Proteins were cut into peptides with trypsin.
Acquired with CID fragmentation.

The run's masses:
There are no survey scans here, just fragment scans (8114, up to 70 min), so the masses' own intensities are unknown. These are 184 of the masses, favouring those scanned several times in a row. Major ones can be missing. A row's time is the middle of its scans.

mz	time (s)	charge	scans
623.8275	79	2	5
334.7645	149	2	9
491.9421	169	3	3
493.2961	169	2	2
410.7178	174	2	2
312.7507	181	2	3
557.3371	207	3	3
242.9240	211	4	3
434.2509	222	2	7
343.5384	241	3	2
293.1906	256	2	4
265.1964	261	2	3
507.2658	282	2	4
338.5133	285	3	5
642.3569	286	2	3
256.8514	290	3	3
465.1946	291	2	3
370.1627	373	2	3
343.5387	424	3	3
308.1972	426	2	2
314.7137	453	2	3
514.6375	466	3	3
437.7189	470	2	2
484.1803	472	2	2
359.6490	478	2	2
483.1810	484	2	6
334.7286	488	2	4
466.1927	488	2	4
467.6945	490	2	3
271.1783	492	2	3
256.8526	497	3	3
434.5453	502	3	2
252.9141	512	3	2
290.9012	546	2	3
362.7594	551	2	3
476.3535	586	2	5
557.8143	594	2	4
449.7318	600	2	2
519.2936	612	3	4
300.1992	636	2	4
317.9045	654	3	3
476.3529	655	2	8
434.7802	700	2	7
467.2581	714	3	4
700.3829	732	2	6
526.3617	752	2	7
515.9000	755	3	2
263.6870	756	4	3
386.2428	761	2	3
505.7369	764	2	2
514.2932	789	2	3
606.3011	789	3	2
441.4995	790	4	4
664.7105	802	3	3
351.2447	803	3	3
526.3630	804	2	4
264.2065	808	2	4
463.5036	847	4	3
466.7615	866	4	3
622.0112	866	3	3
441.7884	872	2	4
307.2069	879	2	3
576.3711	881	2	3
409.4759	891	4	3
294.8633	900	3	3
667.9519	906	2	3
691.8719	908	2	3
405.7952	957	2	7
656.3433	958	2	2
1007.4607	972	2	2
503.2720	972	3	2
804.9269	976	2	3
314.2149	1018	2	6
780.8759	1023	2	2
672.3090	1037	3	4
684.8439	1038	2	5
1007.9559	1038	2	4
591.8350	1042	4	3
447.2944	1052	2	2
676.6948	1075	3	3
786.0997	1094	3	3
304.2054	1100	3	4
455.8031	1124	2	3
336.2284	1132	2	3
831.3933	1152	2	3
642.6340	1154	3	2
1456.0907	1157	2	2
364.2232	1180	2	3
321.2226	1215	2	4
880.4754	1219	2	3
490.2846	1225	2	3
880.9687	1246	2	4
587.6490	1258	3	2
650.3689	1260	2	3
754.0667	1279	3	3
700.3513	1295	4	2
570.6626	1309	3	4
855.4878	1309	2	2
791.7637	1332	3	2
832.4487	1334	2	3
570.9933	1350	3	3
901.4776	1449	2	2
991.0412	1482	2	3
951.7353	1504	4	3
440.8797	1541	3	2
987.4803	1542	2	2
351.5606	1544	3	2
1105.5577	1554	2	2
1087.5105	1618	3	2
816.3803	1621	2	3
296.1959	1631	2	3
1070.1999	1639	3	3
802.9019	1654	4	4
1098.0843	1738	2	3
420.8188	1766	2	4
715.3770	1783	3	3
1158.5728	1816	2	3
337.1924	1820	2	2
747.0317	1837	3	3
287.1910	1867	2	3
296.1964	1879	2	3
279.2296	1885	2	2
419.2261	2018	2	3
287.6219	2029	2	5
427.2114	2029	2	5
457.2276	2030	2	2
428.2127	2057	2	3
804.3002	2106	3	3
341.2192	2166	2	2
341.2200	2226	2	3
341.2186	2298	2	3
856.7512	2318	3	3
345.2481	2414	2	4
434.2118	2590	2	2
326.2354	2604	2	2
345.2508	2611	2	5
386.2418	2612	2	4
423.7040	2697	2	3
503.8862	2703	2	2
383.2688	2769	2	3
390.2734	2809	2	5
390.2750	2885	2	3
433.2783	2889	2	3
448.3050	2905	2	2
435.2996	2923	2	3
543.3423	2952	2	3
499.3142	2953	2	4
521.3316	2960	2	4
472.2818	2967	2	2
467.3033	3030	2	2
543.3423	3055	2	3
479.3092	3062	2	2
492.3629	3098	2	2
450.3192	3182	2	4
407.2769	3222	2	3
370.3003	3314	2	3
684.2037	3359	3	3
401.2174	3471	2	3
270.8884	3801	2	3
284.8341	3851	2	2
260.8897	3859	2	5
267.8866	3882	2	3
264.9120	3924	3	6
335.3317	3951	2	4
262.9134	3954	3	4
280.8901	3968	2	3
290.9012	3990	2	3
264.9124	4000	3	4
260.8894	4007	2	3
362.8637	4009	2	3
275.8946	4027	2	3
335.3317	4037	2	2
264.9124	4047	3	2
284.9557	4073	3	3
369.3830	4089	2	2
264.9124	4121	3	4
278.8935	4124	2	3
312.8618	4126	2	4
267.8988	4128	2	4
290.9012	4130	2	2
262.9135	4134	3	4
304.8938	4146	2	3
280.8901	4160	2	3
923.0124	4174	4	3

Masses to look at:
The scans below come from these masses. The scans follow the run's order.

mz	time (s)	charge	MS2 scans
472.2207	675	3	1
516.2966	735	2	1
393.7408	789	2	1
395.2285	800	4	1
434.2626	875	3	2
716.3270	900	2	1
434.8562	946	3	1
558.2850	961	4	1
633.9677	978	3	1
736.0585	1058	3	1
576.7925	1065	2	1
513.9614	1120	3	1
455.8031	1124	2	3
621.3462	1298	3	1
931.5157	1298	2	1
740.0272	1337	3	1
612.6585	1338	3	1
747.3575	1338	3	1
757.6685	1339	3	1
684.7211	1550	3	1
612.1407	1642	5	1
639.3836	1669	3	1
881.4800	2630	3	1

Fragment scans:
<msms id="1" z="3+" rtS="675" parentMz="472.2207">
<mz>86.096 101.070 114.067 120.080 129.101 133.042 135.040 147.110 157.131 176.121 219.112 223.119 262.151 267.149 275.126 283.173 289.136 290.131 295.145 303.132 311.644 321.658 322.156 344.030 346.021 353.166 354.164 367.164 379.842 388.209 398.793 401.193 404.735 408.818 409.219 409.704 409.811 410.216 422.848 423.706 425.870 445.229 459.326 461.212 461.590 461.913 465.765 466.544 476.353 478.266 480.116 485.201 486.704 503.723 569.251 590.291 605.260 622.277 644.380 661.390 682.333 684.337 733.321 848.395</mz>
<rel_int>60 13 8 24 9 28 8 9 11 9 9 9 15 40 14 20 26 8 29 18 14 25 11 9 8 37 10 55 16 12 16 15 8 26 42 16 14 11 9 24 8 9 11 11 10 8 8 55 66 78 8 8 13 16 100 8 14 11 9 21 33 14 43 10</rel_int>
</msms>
Candidate: HHIGC[Carbamidomethyl]QLC[Carbamidomethyl]FSR
Assignment confidence: very high, 99%
Ion assignments: 569.25 y4; 86.10 imm. L/I; 367.16 b6(2+); 466.54 p-17(3+); 733.32 b6; 409.22 y3; 682.33 y5; 133.04 imm. C(cam); 120.08 imm. F; 423.71 b7(2+); 303.13 b5(2+); 503.72 b8(2+); 262.15 y2; 275.13 b2; 605.26 b5; 101.07 imm. Q; 388.21 b3; 445.23 b4; 223.12 b4(2+)

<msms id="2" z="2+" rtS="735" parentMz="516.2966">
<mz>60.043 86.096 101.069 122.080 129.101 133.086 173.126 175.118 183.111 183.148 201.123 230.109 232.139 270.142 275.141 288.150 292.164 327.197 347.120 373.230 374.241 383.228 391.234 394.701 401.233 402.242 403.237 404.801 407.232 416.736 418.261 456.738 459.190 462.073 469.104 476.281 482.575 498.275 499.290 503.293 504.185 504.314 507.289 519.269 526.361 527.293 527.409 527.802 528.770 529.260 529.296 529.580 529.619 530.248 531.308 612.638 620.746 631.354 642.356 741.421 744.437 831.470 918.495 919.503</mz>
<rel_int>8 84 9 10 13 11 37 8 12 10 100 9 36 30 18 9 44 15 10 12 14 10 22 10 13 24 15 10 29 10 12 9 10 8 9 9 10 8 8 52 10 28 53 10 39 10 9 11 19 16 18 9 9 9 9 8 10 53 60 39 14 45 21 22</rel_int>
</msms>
Candidate: ISSLQTGIGR
Assignment confidence: very high, 99%
Ion assignments: 201.12 b2; 86.10 imm. L/I; 631.35 y6; 507.29 p-18(2+); 503.29 y5; 831.47 y8; 173.13 a2; 232.14 y2; 270.14 b3-18; 407.23 y8-18(2+); 402.24 y4; 919.50 y9 isotope; 918.50 y9; 529.30 b5; 744.44 y7; 401.23 b4; 183.11 b2-18; 383.23 b4-18; 101.07 imm. Q; 288.15 b3; 175.12 y1; 60.04 imm. S

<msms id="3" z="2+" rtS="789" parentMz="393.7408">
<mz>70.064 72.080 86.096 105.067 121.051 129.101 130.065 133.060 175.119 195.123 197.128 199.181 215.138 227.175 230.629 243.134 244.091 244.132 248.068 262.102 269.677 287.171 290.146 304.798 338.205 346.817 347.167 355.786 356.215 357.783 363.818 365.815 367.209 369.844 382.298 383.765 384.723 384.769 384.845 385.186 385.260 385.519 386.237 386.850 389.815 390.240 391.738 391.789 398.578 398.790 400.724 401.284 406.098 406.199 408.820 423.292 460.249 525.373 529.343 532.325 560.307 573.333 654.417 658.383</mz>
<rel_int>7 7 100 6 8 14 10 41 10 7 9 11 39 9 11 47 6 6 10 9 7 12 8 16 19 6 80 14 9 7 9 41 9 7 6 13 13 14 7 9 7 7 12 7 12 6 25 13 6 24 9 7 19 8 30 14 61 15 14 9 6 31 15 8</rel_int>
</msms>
Candidate: no confident match

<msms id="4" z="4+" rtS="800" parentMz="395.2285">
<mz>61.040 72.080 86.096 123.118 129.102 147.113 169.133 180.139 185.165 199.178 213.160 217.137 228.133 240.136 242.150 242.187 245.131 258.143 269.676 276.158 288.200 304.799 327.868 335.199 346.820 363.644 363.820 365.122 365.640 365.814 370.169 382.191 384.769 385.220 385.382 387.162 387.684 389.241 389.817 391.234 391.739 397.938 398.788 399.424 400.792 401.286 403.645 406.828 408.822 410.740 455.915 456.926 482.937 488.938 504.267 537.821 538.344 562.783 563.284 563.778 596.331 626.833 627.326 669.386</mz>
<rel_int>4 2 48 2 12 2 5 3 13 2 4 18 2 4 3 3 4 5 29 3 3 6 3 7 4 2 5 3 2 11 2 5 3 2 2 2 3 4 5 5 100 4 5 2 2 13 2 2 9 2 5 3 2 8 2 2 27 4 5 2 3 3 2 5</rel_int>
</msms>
Candidate: IVLKPVHTDADIEK
Assignment confidence: very high, 99%
Ion assignments: 86.10 imm. L/I; 185.17 a2; 129.10 y1-18; 488.94 y13(3+); 335.20 b9(3+); 258.14 y2-18; 563.28 y10(2+) isotope; 455.92 y12(3+); 213.16 b2; 562.78 y10(2+); 389.24 y3; 626.83 y11(2+); 387.68 y7-17(2+); 276.16 y2; 72.08 imm. V; 147.11 y1; 537.82 b10(2+); 504.27 y4

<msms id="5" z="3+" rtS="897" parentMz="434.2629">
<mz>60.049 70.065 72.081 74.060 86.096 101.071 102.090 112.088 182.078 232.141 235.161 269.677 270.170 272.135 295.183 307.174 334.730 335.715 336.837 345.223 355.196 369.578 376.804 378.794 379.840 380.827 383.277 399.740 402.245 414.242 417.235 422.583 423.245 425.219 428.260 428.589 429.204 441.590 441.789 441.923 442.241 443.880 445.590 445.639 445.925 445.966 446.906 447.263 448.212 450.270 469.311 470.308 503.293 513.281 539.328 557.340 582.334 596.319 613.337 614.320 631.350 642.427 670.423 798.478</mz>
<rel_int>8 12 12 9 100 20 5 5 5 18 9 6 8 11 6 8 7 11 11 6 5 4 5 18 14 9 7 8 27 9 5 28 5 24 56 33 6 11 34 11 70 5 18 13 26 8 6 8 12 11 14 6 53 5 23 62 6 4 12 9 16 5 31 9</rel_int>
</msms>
Relative to scan 2, the neutral mass is about 269.19 Da heavier. The peaks in common include scan 2's y2, y4, y5 and y6. Moved by the same mass: that scan's b2 to 470.31 (b4 here), b3 to 557.34 (b5 here), b4 to 670.42 (b6 here), b5 to 798.48 (b7 here).
Candidate: RLISSLQTGIGR
Assignment confidence: very high, 99%
Ion assignments: 86.10 imm. L/I; 557.34 b5; 428.26 p-18(3+); 503.29 y5; 428.59 p-17(3+); 670.42 b6; 402.25 y4; 539.33 b5-18; 101.07 imm. Q; 232.14 y2; 631.35 y6; 613.34 y6-18; 335.72 b6(2+); 450.27 b8(2+); 74.06 imm. T; 798.48 b7; 614.32 y6-17; 270.17 b5-18(2+); 399.74 b7(2+); 307.17 y6-18(2+); 383.28 b3; 470.31 b4; 345.22 y3; 112.09 imm. R-17; 642.43 a6

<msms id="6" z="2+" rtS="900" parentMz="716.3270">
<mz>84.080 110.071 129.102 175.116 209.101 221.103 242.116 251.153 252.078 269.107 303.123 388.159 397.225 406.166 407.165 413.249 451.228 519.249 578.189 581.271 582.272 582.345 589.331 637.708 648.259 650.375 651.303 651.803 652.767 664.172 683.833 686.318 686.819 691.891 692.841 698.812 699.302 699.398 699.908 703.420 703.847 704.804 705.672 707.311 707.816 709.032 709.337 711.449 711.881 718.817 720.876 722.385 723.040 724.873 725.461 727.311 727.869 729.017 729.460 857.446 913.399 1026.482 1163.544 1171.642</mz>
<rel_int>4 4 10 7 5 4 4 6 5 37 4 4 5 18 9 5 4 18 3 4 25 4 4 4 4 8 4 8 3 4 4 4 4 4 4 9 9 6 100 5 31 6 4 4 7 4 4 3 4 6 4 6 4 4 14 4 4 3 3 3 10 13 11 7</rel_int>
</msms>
Candidate: MHHIGCQLCFSR
Assignment confidence: moderate, 65%
Ion assignments: 269.11 b2; 582.27 y10(2+); 519.25 b4; 406.17 b3; 1026.48 y9; 1163.54 y10; 913.40 y8; 707.82 p-17(2+); 175.12 y1; 110.07 imm. H; 707.31 p-18(2+); 388.16 b3-18

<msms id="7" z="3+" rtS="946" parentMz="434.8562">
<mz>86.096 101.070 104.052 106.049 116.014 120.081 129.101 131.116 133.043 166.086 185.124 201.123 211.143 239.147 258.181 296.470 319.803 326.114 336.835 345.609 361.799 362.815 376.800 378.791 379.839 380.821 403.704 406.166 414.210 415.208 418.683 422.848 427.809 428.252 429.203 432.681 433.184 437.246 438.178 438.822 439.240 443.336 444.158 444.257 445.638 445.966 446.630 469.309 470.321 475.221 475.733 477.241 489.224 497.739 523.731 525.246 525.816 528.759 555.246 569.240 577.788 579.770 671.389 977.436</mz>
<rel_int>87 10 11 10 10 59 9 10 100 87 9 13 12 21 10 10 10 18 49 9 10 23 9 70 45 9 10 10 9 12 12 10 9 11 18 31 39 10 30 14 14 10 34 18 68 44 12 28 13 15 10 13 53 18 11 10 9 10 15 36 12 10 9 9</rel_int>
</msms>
Candidate: MHHIGC[Carbamidomethyl]QLC[Carbamidomethyl]F
Assignment confidence: low, 45%
Ion assignments: 133.04 imm. C(cam); 166.09 y1; 86.10 imm. L/I; 120.08 imm. F; 489.22 b8(2+); 569.24 b9(2+); 432.68 b7(2+); 326.11 y2; 104.05 imm. M; 101.07 imm. Q; 406.17 b3; 977.44 b8

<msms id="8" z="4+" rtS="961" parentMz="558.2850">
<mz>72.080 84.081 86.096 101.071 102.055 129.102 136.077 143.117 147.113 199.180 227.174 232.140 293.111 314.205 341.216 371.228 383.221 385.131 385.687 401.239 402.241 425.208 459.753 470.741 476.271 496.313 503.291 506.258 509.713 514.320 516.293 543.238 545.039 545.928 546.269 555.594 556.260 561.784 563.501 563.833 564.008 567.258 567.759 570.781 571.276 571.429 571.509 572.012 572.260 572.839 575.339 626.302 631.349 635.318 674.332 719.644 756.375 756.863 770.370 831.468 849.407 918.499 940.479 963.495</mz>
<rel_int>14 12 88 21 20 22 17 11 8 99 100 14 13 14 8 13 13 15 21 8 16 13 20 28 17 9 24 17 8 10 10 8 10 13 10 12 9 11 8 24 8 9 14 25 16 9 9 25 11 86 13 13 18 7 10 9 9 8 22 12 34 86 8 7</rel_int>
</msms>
Candidate: KSQNVYELQEAGIGGIC[Carbamidomethyl]HAR
Assignment confidence: high, 90%
Ion assignments: 86.10 imm. L/I; 849.41 b7; 470.74 y9(2+); 570.78 y11(2+); 770.37 y7; 385.69 y7(2+); 101.07 imm. Q; 102.06 imm. E; 136.08 imm. Y; 506.26 y10(2+); 72.08 imm. V; 626.30 y12-17(2+); 383.22 y3; 425.21 b7(2+); 84.08 imm. K-17; 561.78 y11-18(2+); 674.33 b12(2+); 543.24 y4; 940.48 y9; 341.22 internal IGGI

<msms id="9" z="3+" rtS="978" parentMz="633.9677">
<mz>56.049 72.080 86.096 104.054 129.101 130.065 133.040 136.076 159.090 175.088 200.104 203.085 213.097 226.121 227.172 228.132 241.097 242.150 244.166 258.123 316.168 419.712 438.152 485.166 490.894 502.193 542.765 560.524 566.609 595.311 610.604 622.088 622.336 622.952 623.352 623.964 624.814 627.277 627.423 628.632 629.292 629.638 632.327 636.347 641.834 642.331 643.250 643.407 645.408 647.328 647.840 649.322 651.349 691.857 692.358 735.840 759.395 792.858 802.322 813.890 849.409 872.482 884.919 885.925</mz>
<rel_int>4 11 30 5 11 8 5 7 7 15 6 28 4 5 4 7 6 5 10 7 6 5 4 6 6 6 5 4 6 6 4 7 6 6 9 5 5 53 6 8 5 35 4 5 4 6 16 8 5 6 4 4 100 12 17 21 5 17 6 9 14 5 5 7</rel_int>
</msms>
Candidate: MAINPSKENLC[Carbamidomethyl]STFC[Carbamidomethyl]K
Assignment confidence: moderate, 75%
Ion assignments: 86.10 imm. L/I; 203.09 b2; 735.84 y12(2+); 792.86 y13(2+); 175.09 a2; 849.41 y14(2+); 129.10 y1-18; 802.32 y6; 566.61 y14(3+); 316.17 b3; 884.92 y15(2+); 104.05 imm. M

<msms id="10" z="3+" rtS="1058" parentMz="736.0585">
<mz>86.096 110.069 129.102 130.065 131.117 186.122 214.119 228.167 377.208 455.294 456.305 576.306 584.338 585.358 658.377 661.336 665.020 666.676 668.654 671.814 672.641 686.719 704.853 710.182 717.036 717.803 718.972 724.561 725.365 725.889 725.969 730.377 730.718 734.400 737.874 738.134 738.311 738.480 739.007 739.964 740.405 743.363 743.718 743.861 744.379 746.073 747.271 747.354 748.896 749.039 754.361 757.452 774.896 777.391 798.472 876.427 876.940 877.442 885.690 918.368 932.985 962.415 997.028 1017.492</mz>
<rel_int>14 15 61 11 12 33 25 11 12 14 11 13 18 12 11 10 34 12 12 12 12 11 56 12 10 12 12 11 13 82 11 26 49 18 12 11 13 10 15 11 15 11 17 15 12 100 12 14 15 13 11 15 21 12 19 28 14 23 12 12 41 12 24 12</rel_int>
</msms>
Candidate: NVKIETLPC[Carbamidomethyl]HQEVELAAVR
Assignment confidence: high, 90%
Ion assignments: 704.85 y12(2+); 730.72 p-17(3+) isotope; 932.99 y16(2+); 665.02 y17(3+); 186.12 a2; 876.43 y15(2+); 730.38 p-17(3+); 214.12 b2; 997.03 y17(2+); 774.90 b13(2+); 798.47 b7; 584.34 b5; 757.45 y7; 110.07 imm. H; 455.29 b4; 86.10 imm. L/I; 576.31 y10(2+); 725.37 b12(2+); 658.38 y6

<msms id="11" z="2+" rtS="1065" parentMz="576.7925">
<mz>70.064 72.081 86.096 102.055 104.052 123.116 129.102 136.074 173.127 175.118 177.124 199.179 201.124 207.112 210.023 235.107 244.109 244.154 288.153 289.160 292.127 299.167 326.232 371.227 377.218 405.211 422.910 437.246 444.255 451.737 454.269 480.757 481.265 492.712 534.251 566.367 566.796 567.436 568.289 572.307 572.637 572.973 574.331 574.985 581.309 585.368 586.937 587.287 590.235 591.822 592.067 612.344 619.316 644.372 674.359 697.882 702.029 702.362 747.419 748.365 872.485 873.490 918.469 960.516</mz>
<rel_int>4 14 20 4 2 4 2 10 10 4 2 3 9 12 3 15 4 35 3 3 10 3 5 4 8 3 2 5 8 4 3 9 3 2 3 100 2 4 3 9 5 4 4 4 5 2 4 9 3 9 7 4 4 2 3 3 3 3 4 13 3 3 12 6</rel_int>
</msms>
Candidate: YAGIEEAMLR
Assignment confidence: high, 95%
Ion assignments: 86.10 imm. L/I; 235.11 b2; 748.37 y6; 918.47 y8; 207.11 a2; 292.13 b3; 136.07 imm. Y; 377.22 a4; 619.32 y5; 175.12 y1; 102.06 imm. E; 405.21 b4; 534.25 b5; 104.05 imm. M

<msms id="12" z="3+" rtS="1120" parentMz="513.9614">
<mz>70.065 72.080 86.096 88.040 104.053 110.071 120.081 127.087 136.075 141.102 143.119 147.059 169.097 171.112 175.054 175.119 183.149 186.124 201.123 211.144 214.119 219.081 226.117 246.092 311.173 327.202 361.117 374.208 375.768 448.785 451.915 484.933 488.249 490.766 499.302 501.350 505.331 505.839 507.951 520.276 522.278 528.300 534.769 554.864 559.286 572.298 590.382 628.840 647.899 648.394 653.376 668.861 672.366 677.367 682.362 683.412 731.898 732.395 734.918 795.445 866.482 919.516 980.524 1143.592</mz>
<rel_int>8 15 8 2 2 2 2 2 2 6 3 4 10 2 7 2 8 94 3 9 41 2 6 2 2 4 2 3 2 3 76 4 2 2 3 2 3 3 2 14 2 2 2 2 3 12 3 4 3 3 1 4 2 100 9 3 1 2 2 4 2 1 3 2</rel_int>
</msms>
Candidate: ACADAVILPLKAQAR
Assignment confidence: high, 90%
Ion assignments: 72.08 imm. V; 70.07 imm. P; 86.10 imm. L/I; 175.05 b2; 147.06 a2; 374.21 y3; 683.41 y13(2+); 448.79 y8(2+); 590.38 y11(2+); 505.33 y9(2+); 647.90 y12(2+); 361.12 b4; 88.04 imm. D; 554.86 y10(2+); 175.12 y1; 246.09 b3; 507.95 p-18(3+); 734.92 y14(2+)

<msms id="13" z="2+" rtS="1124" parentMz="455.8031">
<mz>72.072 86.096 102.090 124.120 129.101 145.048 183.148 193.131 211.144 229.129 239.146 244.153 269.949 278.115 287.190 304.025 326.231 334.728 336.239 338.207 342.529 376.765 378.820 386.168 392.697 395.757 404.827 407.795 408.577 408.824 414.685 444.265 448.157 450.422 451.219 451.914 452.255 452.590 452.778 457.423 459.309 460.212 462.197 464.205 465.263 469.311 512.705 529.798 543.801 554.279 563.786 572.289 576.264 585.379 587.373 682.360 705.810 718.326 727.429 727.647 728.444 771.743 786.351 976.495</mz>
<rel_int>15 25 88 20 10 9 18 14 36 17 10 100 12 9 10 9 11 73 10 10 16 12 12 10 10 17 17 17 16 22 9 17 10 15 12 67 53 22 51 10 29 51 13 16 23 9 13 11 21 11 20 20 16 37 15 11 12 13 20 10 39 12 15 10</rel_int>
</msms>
Candidate: unknown

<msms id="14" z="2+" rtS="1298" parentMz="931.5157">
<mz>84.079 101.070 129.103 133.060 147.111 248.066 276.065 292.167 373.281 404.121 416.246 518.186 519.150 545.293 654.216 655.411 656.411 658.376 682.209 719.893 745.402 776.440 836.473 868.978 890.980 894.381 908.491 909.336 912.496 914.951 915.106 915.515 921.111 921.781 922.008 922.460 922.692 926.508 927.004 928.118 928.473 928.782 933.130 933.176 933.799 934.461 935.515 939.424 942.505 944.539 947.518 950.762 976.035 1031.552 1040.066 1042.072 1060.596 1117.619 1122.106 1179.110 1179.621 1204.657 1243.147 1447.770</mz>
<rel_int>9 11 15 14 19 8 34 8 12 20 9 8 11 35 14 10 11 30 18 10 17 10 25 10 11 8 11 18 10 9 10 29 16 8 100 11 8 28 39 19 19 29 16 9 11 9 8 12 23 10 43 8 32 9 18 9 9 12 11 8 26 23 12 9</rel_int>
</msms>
Candidate: SSKLEISGLPENAYLLK
Assignment confidence: very high, 99%
Ion assignments: 947.52 y8; 545.29 b5; 658.38 b6; 915.52 b9; 1204.66 y11; 147.11 y1; 745.40 b7; 129.10 y1-18; 373.28 y3; 1117.62 y10; 416.25 b4; 1060.60 y9

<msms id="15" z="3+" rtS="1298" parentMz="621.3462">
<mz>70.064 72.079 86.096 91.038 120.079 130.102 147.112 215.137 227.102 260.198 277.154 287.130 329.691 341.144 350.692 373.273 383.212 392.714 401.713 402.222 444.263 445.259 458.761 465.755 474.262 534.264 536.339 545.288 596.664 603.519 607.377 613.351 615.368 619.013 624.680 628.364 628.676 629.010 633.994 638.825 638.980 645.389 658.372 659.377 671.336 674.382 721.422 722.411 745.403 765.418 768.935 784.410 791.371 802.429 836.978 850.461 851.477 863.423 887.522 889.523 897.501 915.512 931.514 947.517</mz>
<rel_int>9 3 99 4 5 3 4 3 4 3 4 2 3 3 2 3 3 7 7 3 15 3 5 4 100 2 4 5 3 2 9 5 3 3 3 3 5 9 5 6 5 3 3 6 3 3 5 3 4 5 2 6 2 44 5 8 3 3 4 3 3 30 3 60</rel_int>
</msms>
The same neutral mass as scan 14, at another charge and at about the same time. Recurring here: that scan's b5, b6, b7, b9, y1 and y8.
Candidate: SSKLEISGLPENAYLLK
Assignment confidence: very high, 99%
Ion assignments: 474.26 y8(2+); 86.10 imm. L/I; 947.52 y8; 802.43 b8; 915.51 b9; 70.06 imm. P; 607.38 y5; 850.46 y7; 401.71 b8(2+); 392.71 b8-18(2+); 659.38 y12(2+); 784.41 b8-18; 545.29 b5; 721.42 y6; 277.15 internal YL; 227.10 internal PE; 147.11 y1; 465.76 y8-17(2+); 745.40 b7; 536.34 y4; 897.50 b9-18; 341.14 internal PEN; 931.51 p(2+); 658.37 b6; 260.20 y2; 329.69 b6(2+)

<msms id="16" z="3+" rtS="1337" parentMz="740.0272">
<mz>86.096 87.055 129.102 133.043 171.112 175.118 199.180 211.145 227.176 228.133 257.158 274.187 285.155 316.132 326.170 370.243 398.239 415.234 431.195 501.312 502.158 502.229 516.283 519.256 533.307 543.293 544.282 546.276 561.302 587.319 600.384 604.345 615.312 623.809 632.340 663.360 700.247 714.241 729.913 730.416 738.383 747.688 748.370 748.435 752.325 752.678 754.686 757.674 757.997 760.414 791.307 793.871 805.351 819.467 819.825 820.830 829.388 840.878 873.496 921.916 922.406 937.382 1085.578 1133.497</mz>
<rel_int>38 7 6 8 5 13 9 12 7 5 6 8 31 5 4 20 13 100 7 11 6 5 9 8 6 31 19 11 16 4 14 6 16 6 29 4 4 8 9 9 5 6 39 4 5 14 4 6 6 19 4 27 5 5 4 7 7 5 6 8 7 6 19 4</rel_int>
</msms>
Candidate: IGNIYAPEDC[Carbamidomethyl]PDLC[Carbamidomethyl]VNIVR
Assignment confidence: very high, 99%
Ion assignments: 86.10 imm. L/I; 543.29 y9(2+); 285.16 b3; 632.34 b6; 793.87 y13(2+); 370.24 y3-17; 544.28 b5-17; 1085.58 y9; 760.41 y6; 561.30 b5; 615.31 b6-17; 600.38 y5; 398.24 b4; 175.12 y1; 501.31 y4; 133.04 imm. C(cam); 714.24 internal PEDC[Carbamidomethyl]PD; 274.19 y2; 829.39 y14(2+); 87.06 imm. N; 502.16 internal PEDC[Carbamidomethyl]; 873.50 y7; 533.31 a5; 257.16 a3; 604.35 a6; 171.11 b2; 228.13 internal NI; 1133.50 b10; 326.17 internal PDL

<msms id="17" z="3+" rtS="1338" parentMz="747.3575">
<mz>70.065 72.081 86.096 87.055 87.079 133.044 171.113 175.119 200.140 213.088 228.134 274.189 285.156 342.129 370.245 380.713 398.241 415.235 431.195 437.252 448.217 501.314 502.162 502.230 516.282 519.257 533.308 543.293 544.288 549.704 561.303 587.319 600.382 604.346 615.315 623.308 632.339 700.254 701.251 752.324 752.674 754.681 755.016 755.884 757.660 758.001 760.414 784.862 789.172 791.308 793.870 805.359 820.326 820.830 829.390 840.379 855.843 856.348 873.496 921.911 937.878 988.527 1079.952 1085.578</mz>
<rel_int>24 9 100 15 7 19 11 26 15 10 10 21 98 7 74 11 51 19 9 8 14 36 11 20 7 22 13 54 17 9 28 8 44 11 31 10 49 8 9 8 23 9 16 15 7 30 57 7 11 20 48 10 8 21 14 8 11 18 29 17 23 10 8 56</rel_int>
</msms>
Relative to scan 16, this peptide measures about 21.99 Da heavier. The peaks in common include scan 16's y1, y2, y4, y5, y6, y7, y9 and y9(2+). Moved by the same mass, divided by the ion's charge: that scan's y14(2+) to 840.38.
Candidate: IGNIYAPEDC[Carbamidomethyl]PDLC[Carbamidomethyl]VNIVR plus a sodium ion in place of a proton (+21.982 Da), site not determined
Assignment confidence: high, 90%
Ion assignments: 86.10 imm. L/I; 285.16 b3; 370.25 y3-17; 760.41 y6; 1085.58 y9; 543.29 y9(2+); 398.24 b4; 632.34 b6; 600.38 y5; 501.31 y4; 615.32 b6-17; 873.50 y7; 561.30 b5; 175.12 y1; 70.07 imm. P; 274.19 y2; 133.04 imm. C(cam); 921.91 y15(2+); 200.14 internal NI-28; 87.06 imm. N; 448.22 internal GNIY; 533.31 a5; 171.11 b2; 604.35 a6; 380.71 y6(2+); 988.53 y8; 213.09 internal PD; 623.31 y10(2+); 228.13 internal NI; 72.08 imm. V; 840.38 y14(2+); 437.25 y7(2+)

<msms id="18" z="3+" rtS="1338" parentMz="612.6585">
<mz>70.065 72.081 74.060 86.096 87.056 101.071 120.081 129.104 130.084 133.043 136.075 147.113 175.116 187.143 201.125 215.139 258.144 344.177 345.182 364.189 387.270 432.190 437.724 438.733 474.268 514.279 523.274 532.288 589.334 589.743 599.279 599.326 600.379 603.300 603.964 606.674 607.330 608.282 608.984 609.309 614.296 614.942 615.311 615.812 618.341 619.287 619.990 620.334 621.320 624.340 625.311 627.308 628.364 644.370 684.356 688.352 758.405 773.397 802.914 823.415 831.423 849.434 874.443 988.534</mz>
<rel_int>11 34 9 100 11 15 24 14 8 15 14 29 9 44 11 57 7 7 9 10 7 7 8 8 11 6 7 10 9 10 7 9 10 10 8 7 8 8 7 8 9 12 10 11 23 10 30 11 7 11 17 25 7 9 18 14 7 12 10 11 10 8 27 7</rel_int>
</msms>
Candidate: TLEVASTFLTC[Carbamidomethyl]PQIQK
Assignment confidence: high, 90%
Ion assignments: 86.10 imm. L/I; 215.14 b2; 187.14 a2; 72.08 imm. V; 147.11 y1; 874.44 y7; 120.08 imm. F; 684.36 b7-18; 101.07 imm. Q; 133.04 imm. C(cam); 688.35 y12-18(2+); 773.40 y6; 70.07 imm. P; 831.42 b8-18; 74.06 y1(2+); 849.43 b8; 437.72 y7(2+); 130.08 y1-17; 344.18 b3; 258.14 y2-17; 514.28 b5

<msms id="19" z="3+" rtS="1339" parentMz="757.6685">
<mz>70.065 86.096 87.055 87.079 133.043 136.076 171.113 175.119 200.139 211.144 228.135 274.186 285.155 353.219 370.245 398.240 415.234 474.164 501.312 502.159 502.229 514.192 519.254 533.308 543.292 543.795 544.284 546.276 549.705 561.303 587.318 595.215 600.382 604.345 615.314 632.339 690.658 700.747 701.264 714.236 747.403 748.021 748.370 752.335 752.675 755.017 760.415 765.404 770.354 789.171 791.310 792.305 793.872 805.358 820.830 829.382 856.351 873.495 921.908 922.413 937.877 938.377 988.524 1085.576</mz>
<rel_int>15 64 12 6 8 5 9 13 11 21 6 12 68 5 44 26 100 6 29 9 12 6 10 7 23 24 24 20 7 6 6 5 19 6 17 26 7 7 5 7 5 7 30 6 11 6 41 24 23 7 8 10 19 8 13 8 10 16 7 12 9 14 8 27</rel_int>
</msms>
Relative to scan 16, the neutral mass is about 52.92 Da heavier. Recurring here: that scan's y1, y2, y4, y5, y6, y7, y9 and y9(2+).
Candidate: IGNIYAPEDC[Carbamidomethyl]PDLC[Carbamidomethyl]VNIVR + an iron(III) ion in place of three protons (+52.911 Da) (site open)
Assignment confidence: high, 90%
Ion assignments: 285.16 b3; 86.10 imm. L/I; 370.25 y3-17; 760.42 y6; 501.31 y4; 1085.58 y9; 398.24 b4; 632.34 b6; 543.80 y9(2+) isotope; 543.29 y9(2+); 600.38 y5; 615.31 b6-17; 873.50 y7; 70.07 imm. P; 175.12 y1; 274.19 y2; 87.06 imm. N; 200.14 internal NI-28; 171.11 b2; 988.52 y8; 133.04 imm. C(cam); 533.31 a5; 561.30 b5; 604.35 a6; 228.14 internal NI; 136.08 imm. Y

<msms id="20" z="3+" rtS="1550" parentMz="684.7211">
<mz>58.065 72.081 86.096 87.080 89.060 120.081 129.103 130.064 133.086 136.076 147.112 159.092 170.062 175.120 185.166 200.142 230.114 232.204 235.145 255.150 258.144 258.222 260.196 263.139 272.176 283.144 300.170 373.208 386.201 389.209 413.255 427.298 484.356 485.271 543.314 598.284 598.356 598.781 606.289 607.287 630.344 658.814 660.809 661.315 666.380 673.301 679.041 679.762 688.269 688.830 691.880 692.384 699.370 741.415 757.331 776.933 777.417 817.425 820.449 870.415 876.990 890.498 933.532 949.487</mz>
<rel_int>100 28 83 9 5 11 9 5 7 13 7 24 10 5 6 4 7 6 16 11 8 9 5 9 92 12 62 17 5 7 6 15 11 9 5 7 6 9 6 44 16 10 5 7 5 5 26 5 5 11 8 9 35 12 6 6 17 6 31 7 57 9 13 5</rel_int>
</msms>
Candidate: WLLSAVSASGTTETLKFLK
Assignment confidence: high, 90%
Ion assignments: 272.18 a2; 86.10 imm. L/I; 300.17 b2; 876.99 y17(2+); 820.45 y16(2+); 72.08 imm. V; 679.04 p-17(3+); 159.09 imm. W; 933.53 y18(2+); 741.42 y14(2+); 120.08 imm. F; 692.38 y13(2+) isotope; 129.10 y1-18; 691.88 y13(2+); 258.14 internal SAV; 147.11 y1; 413.26 b3; 776.93 y15(2+); 260.20 y2

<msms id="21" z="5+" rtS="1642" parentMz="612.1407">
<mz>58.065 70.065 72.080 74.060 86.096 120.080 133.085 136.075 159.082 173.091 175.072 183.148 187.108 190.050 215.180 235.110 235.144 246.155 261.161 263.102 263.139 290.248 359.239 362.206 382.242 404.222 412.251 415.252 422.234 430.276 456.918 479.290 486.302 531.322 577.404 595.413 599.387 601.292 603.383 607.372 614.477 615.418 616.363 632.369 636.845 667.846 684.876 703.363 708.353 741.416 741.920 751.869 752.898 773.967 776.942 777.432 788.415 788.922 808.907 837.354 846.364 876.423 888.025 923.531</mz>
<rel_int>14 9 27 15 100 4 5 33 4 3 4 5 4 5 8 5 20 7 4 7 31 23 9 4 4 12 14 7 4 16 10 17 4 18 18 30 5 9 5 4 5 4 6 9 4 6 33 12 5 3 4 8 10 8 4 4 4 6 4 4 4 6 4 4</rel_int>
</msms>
Candidate: IHDKNLNIWEAAVALPLAFHSVMPNKK
Assignment confidence: high, 90%
Ion assignments: 86.10 imm. L/I; 684.88 y12(2+); 72.08 imm. V; 235.14 y4-17(2+); 74.06 y1(2+); 703.36 b12(2+); 752.90 b13(2+); 456.92 y12(3+); 70.07 imm. P; 667.85 b11(2+); 788.92 b14(2+) isotope; 788.42 b14(2+); 120.08 imm. F; 776.94 y14(2+); 486.30 y4; 741.92 y13(2+) isotope; 741.42 y13(2+)

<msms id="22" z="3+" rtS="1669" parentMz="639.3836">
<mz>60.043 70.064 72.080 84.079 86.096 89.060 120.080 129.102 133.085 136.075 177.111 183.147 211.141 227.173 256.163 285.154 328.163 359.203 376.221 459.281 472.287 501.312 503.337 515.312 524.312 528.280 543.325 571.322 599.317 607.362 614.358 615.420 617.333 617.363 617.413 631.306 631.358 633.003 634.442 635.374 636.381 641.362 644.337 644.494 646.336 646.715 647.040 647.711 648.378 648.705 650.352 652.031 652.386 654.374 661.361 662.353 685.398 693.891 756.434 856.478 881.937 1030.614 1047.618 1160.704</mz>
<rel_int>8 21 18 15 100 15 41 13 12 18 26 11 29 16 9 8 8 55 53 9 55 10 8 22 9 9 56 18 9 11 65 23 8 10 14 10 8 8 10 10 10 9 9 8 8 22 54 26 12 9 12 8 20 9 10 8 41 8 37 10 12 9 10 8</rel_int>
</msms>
Candidate: ILKFLPTFSLAAAALPSR
Assignment confidence: very high, 99%
Ion assignments: 86.10 imm. L/I; 614.36 y6; 543.33 y5; 359.20 y3; 472.29 y4; 120.08 imm. F; 685.40 y7; 756.43 y8; 615.42 b5; 515.31 b9-18(2+); 70.06 imm. P; 227.17 b2; 84.08 imm. K-17; 607.36 b11-18(2+); 1047.62 b9; 256.16 internal LAA; 524.31 b9(2+); 285.15 internal AAAA; 60.04 imm. S; 1160.70 b10

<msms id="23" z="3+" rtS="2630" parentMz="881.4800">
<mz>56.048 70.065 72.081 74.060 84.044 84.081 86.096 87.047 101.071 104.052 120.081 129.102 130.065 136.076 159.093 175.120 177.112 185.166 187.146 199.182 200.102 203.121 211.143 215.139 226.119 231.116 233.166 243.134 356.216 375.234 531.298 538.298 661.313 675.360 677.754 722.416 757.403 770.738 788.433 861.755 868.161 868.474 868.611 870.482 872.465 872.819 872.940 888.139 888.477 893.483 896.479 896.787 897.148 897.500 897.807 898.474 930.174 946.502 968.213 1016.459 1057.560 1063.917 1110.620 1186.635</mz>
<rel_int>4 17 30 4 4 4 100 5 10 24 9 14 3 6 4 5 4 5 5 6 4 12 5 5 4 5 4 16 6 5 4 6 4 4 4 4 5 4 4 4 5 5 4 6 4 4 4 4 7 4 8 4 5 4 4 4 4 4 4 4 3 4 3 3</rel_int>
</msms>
Candidate: ELIPLVAFMTVAATGATSFALYSLR
Assignment confidence: high, 90%
Ion assignments: 86.10 imm. L/I; 72.08 imm. V; 104.05 imm. M; 70.07 imm. P; 243.13 b2; 120.08 imm. F; 356.22 b3; 136.08 imm. Y; 538.30 y4; 215.14 a2; 175.12 y1; 375.23 y3; 211.14 internal IP; 74.06 imm. T; 84.04 imm. E-18; 722.42 y6; 1057.56 y9

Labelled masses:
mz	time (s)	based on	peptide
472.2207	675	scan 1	HHIGC[Carbamidomethyl]QLC[Carbamidomethyl]FSR
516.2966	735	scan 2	ISSLQTGIGR
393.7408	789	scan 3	unknown
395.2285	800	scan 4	IVLKPVHTDADIEK
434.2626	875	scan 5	RLISSLQTGIGR
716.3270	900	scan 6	MHHIGCQLCFSR (uncertain)
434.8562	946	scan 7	MHHIGC[Carbamidomethyl]QLC[Carbamidomethyl]F (only a guess)
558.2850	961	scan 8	KSQNVYELQEAGIGGIC[Carbamidomethyl]HAR
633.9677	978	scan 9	MAINPSKENLC[Carbamidomethyl]STFC[Carbamidomethyl]K (uncertain)
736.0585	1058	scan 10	NVKIETLPC[Carbamidomethyl]HQEVELAAVR
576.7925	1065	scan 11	YAGIEEAMLR
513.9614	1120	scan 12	ACADAVILPLKAQAR
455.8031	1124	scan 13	unknown
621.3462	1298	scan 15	SSKLEISGLPENAYLLK
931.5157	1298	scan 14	SSKLEISGLPENAYLLK
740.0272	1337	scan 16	IGNIYAPEDC[Carbamidomethyl]PDLC[Carbamidomethyl]VNIVR
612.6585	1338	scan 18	TLEVASTFLTC[Carbamidomethyl]PQIQK
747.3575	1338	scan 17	IGNIYAPEDC[Carbamidomethyl]PDLC[Carbamidomethyl]VNIVR and a sodium ion in place of a proton (+21.982 Da), position not fixed by the fragments
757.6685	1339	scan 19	IGNIYAPEDC[Carbamidomethyl]PDLC[Carbamidomethyl]VNIVR with an iron(III) ion in place of three protons (+52.911 Da); the site is not settled
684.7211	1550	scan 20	WLLSAVSASGTTETLKFLK
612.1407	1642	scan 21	IHDKNLNIWEAAVALPLAFHSVMPNKK
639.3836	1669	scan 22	ILKFLPTFSLAAAALPSR
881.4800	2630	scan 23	ELIPLVAFMTVAATGATSFALYSLR